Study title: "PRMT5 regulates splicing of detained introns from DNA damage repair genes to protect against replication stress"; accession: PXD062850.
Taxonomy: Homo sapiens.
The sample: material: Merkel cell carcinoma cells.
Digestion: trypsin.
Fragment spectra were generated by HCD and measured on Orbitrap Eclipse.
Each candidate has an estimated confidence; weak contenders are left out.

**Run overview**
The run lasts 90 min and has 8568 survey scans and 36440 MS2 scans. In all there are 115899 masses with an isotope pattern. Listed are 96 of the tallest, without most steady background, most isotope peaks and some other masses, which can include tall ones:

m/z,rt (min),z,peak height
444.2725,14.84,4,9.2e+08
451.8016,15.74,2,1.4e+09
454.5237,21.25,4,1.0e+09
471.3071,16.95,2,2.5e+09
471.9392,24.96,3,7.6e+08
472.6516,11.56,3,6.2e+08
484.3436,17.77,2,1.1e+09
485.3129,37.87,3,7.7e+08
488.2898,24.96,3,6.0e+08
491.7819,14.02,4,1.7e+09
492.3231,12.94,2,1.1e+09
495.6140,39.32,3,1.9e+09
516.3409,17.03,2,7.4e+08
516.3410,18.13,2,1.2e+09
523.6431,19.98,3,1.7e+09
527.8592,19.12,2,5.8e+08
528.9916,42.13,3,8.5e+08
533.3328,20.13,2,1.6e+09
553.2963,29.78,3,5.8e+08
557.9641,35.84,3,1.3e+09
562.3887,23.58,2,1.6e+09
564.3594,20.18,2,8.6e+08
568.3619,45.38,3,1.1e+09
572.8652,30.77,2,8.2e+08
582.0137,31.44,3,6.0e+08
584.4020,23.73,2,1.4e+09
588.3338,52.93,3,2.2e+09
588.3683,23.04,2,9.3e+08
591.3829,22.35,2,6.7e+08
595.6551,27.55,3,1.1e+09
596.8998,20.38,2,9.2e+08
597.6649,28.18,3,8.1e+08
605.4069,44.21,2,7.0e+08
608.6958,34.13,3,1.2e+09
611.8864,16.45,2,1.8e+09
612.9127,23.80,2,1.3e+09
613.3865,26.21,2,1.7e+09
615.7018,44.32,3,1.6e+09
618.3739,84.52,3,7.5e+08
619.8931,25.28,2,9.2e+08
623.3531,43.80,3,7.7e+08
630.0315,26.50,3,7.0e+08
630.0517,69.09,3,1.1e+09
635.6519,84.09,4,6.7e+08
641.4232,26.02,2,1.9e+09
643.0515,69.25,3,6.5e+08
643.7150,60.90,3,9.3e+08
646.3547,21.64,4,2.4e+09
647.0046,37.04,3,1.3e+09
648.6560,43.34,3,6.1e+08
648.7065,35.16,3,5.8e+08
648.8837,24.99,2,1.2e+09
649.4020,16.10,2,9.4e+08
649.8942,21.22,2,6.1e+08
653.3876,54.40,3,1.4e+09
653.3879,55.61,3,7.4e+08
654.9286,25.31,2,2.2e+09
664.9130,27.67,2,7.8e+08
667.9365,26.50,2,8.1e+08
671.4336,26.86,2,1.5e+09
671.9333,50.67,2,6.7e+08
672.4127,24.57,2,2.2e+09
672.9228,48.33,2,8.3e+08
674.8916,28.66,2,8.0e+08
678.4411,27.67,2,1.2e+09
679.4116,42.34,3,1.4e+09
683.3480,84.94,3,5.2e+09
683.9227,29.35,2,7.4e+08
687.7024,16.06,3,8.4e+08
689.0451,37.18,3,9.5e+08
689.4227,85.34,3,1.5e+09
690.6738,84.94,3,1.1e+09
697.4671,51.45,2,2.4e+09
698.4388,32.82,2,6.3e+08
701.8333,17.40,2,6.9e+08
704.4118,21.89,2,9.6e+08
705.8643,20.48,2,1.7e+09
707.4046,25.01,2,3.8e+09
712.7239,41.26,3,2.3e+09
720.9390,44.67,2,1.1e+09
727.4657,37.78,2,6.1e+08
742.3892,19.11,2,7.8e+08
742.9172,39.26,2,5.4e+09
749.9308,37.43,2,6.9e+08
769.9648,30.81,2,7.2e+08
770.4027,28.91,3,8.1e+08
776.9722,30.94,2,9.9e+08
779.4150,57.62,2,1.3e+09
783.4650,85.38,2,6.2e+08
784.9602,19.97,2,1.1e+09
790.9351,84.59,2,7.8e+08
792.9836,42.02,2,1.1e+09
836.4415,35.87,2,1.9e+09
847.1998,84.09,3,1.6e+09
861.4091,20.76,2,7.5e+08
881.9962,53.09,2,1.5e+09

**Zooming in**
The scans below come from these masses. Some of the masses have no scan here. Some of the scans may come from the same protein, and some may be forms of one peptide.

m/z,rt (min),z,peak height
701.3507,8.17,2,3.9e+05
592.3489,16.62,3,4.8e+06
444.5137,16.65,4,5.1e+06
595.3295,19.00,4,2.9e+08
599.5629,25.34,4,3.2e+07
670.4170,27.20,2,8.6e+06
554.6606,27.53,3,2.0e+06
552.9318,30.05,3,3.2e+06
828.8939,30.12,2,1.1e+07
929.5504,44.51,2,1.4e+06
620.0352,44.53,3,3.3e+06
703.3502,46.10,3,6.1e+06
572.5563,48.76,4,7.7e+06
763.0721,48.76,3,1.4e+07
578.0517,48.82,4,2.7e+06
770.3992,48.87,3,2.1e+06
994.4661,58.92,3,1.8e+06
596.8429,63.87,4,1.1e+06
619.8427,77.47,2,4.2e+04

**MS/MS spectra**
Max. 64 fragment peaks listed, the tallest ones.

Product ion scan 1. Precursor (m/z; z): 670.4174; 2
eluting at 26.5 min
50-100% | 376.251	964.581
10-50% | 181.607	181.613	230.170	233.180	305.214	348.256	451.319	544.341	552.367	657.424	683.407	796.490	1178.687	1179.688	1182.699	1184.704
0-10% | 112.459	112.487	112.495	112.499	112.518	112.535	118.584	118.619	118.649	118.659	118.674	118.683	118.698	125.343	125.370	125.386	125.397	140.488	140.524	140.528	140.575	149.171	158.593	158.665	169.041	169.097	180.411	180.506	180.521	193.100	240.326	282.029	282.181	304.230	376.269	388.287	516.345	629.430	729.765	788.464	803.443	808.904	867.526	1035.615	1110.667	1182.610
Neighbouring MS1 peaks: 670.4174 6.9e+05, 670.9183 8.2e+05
Matches:
* [+304.2071]-APALMTK[+304.2071] | confident
Source protein: Dehydrogenase/reductase SDR family member 4-like 2 (DHRS4L2, Q6PKH6) (or a close relative)
What each peak is: 451.319 y1, 552.367 y2, 683.407 y3, 796.490 y4, 867.526 y5, 964.581 y6, 376.251 b1, 544.341 b3, 657.424 b4, 788.464 b5, 348.256 a1, 516.345 a3, 629.430 a4, 169.097 int PA, 282.181 int PAL, 305.214 intact tag

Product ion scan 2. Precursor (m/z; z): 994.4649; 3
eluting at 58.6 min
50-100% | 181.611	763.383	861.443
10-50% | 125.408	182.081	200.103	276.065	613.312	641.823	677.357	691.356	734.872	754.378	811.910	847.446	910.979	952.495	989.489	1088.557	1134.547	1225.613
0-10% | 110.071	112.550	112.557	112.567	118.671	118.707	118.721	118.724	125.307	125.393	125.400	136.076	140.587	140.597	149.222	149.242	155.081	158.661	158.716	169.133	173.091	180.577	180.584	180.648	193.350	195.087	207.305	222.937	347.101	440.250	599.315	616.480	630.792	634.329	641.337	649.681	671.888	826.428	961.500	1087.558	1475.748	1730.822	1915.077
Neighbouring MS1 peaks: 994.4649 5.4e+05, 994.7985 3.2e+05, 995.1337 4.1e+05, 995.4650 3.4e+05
Matches:
* [+304.2071]-ESTFGYVHGVSGPVVTAC[+57.0215]DMAGAAMY | confident
Source protein: V-type proton ATPase catalytic subunit A (ATP6V1A, P38606)
What each peak is: 182.081 y1, 826.428 b5, 989.489 b6, 1088.557 b7, 1225.613 b8, 613.312 b8++, 641.823 b9++, 691.356 b10++, 734.872 b11++, 763.383 b12++, 811.910 b13++, 861.443 b14++, 910.979 b15++, 961.500 b16++, 1134.547 b19++, 754.378 b12-H2O++, 952.495 b16-H2O++, 155.081 int GP, 173.091 int TA, 195.087 int HG, 200.103 int AGA, 276.065 int C[+57.0215]D, 347.101 int AC[+57.0215]D, 110.071 immonium H, 136.076 immonium Y

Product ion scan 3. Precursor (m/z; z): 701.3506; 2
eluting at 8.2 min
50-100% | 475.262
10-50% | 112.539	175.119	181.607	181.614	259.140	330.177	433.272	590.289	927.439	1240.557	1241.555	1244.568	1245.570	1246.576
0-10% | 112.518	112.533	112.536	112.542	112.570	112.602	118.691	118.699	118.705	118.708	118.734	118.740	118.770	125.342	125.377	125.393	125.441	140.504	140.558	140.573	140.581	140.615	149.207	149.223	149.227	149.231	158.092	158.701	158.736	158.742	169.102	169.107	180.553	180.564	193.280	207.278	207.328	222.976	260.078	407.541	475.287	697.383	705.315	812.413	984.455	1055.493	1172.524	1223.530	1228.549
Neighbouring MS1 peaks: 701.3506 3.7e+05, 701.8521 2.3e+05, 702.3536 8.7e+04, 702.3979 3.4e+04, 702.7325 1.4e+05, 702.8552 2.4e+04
Matches:
* [+304.2071]-QTYDDGAATR | confident
Source protein: Zinc finger CCCH domain-containing protein 14 (ZC3H14, Q6PJT7)
What each peak is: 175.119 y1, 475.262 y5, 590.289 y6, 705.315 y7, 433.272 b1, 697.383 b3, 812.413 b4, 927.439 b5, 984.455 b6, 1055.493 b7, 158.092 y1-NH3, 259.140 y2-NH3, 330.177 y3-NH3

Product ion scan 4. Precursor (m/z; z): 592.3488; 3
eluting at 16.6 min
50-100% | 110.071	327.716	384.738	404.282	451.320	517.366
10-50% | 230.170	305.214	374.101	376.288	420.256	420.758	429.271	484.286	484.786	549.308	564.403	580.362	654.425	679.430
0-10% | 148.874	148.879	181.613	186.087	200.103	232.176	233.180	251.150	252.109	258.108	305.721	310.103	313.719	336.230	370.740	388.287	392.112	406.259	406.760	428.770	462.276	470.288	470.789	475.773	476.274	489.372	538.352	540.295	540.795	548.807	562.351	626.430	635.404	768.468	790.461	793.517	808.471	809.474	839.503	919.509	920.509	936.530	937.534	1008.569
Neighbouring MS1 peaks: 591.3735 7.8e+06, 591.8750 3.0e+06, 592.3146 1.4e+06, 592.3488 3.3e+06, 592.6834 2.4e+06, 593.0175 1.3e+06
Matches:
* [+304.2071]-VLHNAQEVEK[+304.2071] | confident
Source protein: DNA ligase 3 (LIG3, P49916)
What each peak is: 451.320 y1, 580.362 y2, 679.430 y3, 808.471 y4, 936.530 y5, 404.282 b1, 517.366 b2, 654.425 b3, 327.716 b3++, 768.468 b4, 384.738 b4++, 839.503 b5, 420.256 b5++, 484.286 b6++, 548.807 b7++, 562.351 y2-H2O, 790.461 y4-H2O, 919.509 y5-NH3, 475.773 b6-NH3++, 540.295 b7-NH3++, 376.288 a1, 489.372 a2, 626.430 a3, 186.087 int NA, 200.103 int AQ, 251.150 int LH, 252.109 int HN, 258.108 int QE, 110.071 immonium H, 305.214 intact tag, 540.795 b7-NH3++ iso1

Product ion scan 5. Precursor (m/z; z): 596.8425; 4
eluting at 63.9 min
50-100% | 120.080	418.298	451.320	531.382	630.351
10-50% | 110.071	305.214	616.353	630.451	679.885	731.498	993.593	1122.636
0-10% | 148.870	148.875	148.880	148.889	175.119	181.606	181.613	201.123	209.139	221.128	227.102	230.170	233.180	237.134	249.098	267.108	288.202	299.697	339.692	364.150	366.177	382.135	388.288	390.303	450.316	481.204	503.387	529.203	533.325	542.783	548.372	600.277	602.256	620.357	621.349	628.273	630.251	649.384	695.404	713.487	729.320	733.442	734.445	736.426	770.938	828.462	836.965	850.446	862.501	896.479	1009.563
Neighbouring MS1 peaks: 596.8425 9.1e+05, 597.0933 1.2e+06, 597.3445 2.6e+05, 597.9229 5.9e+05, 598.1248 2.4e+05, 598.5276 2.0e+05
Matches:
* [+304.2071]-LIVTFDEHVISNNFK[+304.2071] | confident
Source protein: Rap1 GTPase-activating protein 1 (RAP1GAP, P47736)
What each peak is: 451.320 y1, 299.697 y2++, 418.298 b1, 531.382 b2, 630.451 b3, 731.498 b4, 993.593 b6, 1122.636 b7, 630.351 b8++, 679.885 b9++, 736.426 b10++, 836.965 b12++, 695.404 y3-NH3, 896.479 y5-NH3, 1009.563 y6-NH3, 713.487 b4-H2O, 621.349 b8-H2O++, 770.938 b11-H2O++, 390.303 a1, 503.387 a2, 201.123 int VT, 209.139 int HV-CO, 237.134 int HV, 249.098 int EH-H2O, 267.108 int EH, 364.150 int TFD, 366.177 int EHV, 382.135 int DEH, 481.204 int DEHV, 529.203 int FDEH, 110.071 immonium H, 120.080 immonium F, 305.214 intact tag

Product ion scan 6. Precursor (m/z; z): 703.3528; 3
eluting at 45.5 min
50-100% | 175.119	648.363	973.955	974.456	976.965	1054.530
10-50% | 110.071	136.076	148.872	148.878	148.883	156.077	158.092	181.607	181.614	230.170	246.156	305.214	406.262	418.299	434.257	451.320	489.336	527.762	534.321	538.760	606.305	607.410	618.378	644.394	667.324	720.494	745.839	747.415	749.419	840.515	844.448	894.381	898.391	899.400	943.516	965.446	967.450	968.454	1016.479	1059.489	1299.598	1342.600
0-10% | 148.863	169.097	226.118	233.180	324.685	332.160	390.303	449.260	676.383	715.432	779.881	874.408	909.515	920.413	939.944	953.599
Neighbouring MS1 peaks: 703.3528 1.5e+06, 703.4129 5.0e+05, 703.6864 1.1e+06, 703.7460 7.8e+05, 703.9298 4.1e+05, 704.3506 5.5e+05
Matches:
* [+304.2071]-LAEMPADSGYPAYLGAR plus a sodium ion in place of a proton (+21.982 Da), site not determined | fairly confident
Source protein: V-type proton ATPase catalytic subunit A (ATP6V1A, P38606)
What each peak is: 175.119 y1, 246.156 y2, 747.415 y7, 745.839 y14++, 418.299 b1, 489.336 b2, 618.378 b3, 749.419 b4, 158.092 y1-NH3, 1342.600 y13-NH3, 390.303 a1, 1054.530 precursor++, 332.160 int YPA, 136.076 immonium Y, 305.214 intact tag

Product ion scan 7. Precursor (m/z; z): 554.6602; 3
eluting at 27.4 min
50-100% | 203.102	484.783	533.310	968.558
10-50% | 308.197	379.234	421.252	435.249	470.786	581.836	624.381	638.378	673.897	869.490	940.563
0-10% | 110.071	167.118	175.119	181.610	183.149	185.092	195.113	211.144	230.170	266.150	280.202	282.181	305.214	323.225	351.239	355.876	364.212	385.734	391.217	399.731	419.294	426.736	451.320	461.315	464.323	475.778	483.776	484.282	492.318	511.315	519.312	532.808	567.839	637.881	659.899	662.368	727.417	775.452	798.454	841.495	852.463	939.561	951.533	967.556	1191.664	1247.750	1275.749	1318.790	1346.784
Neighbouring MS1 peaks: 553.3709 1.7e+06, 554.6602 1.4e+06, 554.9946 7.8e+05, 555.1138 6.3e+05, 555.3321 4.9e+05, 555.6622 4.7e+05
Matches:
* [+304.2071]-RHEAAVPPLAIPS | confident
Source protein: Zinc finger CCCH domain-containing protein 14 (ZC3H14, Q6PJT7)
What each peak is: 203.102 y2, 461.315 b1, 727.417 b3, 364.212 b3++, 798.454 b4, 399.731 b4++, 869.490 b5, 435.249 b5++, 968.558 b6, 484.783 b6++, 533.310 b7++, 581.836 b8++, 1275.749 b9, 638.378 b9++, 1346.784 b10, 673.897 b10++, 185.092 y2-H2O, 391.217 b4-NH3++, 852.463 b5-NH3, 426.736 b5-NH3++, 951.533 b6-NH3, 475.778 b6-H2O++, 841.495 a5, 940.563 a6, 1247.750 a9, 1318.790 a10, 167.118 int PP-CO, 183.149 int PL-CO, 195.113 int PP, 211.144 int PL, 282.181 int PLA, 308.197 int PPL, 379.234 int PPLA, 492.318 int PPLAI, 110.071 immonium H, 305.214 intact tag

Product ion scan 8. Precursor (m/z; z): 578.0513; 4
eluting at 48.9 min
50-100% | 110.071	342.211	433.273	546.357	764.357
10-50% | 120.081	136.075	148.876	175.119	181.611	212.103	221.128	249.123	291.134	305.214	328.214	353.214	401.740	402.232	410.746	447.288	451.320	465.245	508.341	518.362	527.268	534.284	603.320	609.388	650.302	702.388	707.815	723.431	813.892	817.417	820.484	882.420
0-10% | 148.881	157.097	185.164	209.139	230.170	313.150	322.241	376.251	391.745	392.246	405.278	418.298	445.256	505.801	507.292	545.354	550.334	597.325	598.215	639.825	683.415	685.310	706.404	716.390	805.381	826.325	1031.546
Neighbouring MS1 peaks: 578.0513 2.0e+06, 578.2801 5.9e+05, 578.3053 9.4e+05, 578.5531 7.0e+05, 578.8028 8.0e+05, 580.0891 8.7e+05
Matches:
* [+304.2071]-QIHVIDMDTIDVSNLNR plus a sodium ion in place of a proton (+21.982 Da), site not determined | fairly confident
Source protein: NEDD8-activating enzyme E1 catalytic subunit (UBA3, Q8TBC4)
What each peak is: 175.119 y1, 603.320 y5, 702.388 y6, 817.417 y7, 1031.546 y9, 650.302 y11++, 707.815 y12++, 764.357 y13++, 813.892 y14++, 882.420 y15++, 433.273 b1, 546.357 b2, 683.415 b3, 342.211 b3++, 391.745 b4++, 505.801 b6++, 639.825 b8++, 805.381 y14-NH3++, 405.278 a1, 518.362 a2, 465.245 int HVID, 110.071 immonium H, 305.214 intact tag

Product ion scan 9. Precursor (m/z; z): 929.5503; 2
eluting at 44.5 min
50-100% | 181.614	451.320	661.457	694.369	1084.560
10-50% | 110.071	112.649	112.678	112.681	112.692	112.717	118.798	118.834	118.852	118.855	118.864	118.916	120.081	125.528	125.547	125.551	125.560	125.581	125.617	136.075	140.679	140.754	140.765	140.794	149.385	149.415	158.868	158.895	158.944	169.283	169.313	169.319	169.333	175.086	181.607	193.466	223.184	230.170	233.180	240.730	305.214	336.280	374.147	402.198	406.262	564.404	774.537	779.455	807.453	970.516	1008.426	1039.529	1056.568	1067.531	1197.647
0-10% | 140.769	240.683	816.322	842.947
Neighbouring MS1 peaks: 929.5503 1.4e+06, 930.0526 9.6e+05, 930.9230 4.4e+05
Matches:
* [+304.2071]-TSSNLYNLPLK[+304.2071] | confident
Source protein: Zinc finger protein 292 (ZNF292, O60281)
What each peak is: 451.320 y1, 564.404 y2, 661.457 y3, 774.537 y4, 406.262 b1, 694.369 b4, 807.453 b5, 970.516 b6, 1084.560 b7, 1197.647 b8, 1067.531 b7-NH3, 779.455 a5, 1056.568 a7, 402.198 int SSNL, 136.075 immonium Y, 305.214 intact tag

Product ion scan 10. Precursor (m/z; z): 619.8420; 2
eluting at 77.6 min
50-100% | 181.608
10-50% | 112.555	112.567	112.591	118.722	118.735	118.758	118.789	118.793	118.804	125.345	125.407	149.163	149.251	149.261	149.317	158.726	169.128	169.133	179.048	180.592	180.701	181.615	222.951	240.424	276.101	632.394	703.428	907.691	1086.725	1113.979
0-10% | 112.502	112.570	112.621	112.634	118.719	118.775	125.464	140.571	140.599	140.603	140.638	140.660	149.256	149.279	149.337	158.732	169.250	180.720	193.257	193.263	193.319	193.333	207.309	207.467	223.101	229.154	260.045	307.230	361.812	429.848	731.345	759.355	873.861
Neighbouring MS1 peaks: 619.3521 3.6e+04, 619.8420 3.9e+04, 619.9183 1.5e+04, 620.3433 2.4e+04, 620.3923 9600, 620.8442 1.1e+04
Matches:
* [+304.2071]-VLDALFPC[+57.0215] | tentative
Source protein: V-type proton ATPase catalytic subunit A (ATP6V1A, P38606), if the peptide is right
What each peak is: 179.048 y1, 276.101 y2, 632.394 b3, 703.428 b4

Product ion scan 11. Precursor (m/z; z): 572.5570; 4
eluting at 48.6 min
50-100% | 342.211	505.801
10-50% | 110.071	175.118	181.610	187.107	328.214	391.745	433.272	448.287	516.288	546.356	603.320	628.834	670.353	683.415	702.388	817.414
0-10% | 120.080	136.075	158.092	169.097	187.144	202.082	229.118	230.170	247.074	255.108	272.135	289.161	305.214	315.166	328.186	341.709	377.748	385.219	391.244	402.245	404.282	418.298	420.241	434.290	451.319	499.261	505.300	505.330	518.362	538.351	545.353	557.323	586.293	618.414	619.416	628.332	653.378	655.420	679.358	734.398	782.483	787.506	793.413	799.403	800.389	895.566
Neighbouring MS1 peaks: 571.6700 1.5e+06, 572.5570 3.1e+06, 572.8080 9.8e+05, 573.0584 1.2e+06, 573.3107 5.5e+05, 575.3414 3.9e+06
Against scan 8, this peptide measures about 21.98 Da lighter. Recurring here: scan 8's b3, b3++, b4++, b6++, y1, y5, y6 and y7. Shifted by that mass, divided by the ion's charge: that scan's b8++ to 628.834.
Matches:
* [+304.2071]-QIHVIDMDTIDVSNLNR | confident
Source protein: NEDD8-activating enzyme E1 catalytic subunit (UBA3, Q8TBC4)
What each peak is: 175.118 y1, 289.161 y2, 402.245 y3, 516.288 y4, 603.320 y5, 702.388 y6, 817.414 y7, 433.272 b1, 546.356 b2, 683.415 b3, 342.211 b3++, 782.483 b4, 391.745 b4++, 895.566 b5, 448.287 b5++, 505.801 b6++, 628.834 b8++, 679.358 b9++, 793.413 b11++, 158.092 y1-NH3, 272.135 y2-NH3, 385.219 y3-NH3, 499.261 y4-NH3, 586.293 y5-NH3, 799.403 y7-H2O, 800.389 y7-NH3, 670.353 b9-H2O++, 518.362 a2, 655.420 a3, 169.097 int VS-H2O, 187.107 int VS, 202.082 int SN, 229.118 int ID, 247.074 int DM, 315.166 int SNL, 328.186 int VID, 110.071 immonium H, 305.214 intact tag

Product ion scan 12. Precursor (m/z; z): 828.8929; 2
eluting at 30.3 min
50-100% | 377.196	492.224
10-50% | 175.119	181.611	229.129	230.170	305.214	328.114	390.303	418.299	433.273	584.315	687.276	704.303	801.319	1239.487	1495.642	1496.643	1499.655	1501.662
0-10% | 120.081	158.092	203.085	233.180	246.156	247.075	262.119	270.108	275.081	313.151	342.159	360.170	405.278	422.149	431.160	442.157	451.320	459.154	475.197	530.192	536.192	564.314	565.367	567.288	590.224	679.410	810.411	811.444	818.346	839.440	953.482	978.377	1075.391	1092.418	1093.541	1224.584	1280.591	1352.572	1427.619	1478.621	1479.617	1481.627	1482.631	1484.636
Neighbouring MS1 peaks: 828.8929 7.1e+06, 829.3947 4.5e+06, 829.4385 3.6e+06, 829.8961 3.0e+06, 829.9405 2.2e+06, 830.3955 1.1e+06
Matches:
* [+304.2071]-IFNC[+57.0215]NPDDMAR | confident
Source protein: DNA ligase 3 (LIG3, P49916)
What each peak is: 175.119 y1, 246.156 y2, 377.196 y3, 492.224 y4, 704.303 y6, 818.346 y7, 978.377 y8, 1092.418 y9, 1239.487 y10, 418.299 b1, 565.367 b2, 679.410 b3, 839.440 b4, 953.482 b5, 1280.591 b8, 158.092 y1-NH3, 229.129 y2-NH3, 360.170 y3-NH3, 475.197 y4-NH3, 590.224 y5-NH3, 687.276 y6-NH3, 801.319 y7-NH3, 1075.391 y9-NH3, 390.303 a1, 811.444 a4, 203.085 int MA, 247.075 int DM, 262.119 int FN, 275.081 int NC[+57.0215], 328.114 int PDD, 422.149 int FNC[+57.0215], 442.157 int NPDD, 459.154 int PDDM, 530.192 int PDDMA, 536.192 int FNC[+57.0215]N, 120.081 immonium F, 305.214 intact tag

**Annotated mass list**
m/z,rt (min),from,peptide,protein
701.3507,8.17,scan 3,[+304.2071]-QTYDDGAATR,ZC3H14
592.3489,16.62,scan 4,[+304.2071]-VLHNAQEVEK[+304.2071],LIG3
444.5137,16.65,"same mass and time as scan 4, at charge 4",[+304.2071]-VLHNAQEVEK[+304.2071],LIG3
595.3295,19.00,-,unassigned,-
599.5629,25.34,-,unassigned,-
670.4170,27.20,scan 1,[+304.2071]-APALMTK[+304.2071],DHRS4L2 (or a close relative)
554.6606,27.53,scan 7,[+304.2071]-RHEAAVPPLAIPS,ZC3H14
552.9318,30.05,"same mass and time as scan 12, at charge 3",[+304.2071]-IFNC[+57.0215]NPDDMAR,LIG3
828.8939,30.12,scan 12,[+304.2071]-IFNC[+57.0215]NPDDMAR,LIG3
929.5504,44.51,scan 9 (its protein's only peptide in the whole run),[+304.2071]-TSSNLYNLPLK[+304.2071],ZNF292 (rests on one peptide)
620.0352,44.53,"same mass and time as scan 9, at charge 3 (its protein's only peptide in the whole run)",[+304.2071]-TSSNLYNLPLK[+304.2071],ZNF292 (rests on one peptide)
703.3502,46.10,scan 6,"[+304.2071]-LAEMPADSGYPAYLGAR and a sodium ion in place of a proton (+21.982 Da), position not fixed by the fragments",ATP6V1A
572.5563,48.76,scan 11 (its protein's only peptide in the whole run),[+304.2071]-QIHVIDMDTIDVSNLNR,UBA3 (rests on one peptide)
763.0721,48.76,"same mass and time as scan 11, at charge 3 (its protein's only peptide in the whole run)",[+304.2071]-QIHVIDMDTIDVSNLNR,UBA3 (rests on one peptide)
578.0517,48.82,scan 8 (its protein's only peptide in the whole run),"[+304.2071]-QIHVIDMDTIDVSNLNR and a sodium ion in place of a proton (+21.982 Da), position not fixed by the fragments",UBA3 (rests on one peptide)
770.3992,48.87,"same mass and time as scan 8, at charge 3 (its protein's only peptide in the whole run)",[+304.2071]-QIHVIDMDTIDVSNLNR + a sodium ion in place of a proton (+21.982 Da) (site open),UBA3 (rests on one peptide)
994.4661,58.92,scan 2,[+304.2071]-ESTFGYVHGVSGPVVTAC[+57.0215]DMAGAAMY,ATP6V1A
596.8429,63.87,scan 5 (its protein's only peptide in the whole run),[+304.2071]-LIVTFDEHVISNNFK[+304.2071],RAP1GAP (rests on one peptide)
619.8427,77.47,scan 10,[+304.2071]-VLDALFPC[+57.0215] (uncertain),"ATP6V1A, if the peptide is right"

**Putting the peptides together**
- Scans 2 and 6: 2 peptides of V-type proton ATPase catalytic subunit A (ATP6V1A, P38606). These scans cover residues 15-40 and 365-381 of its 617 residues. Scan 10 may belong here too.
- Scans 3 and 7: 2 peptides of Zinc finger CCCH domain-containing protein 14 (ZC3H14, Q6PJT7). These scans cover residues 109-121 and 145-154 of its 736 residues.
- Scans 4 and 12: 2 peptides of DNA ligase 3 (LIG3, P49916). These scans cover residues 333-343 and 454-463 of its 1009 residues.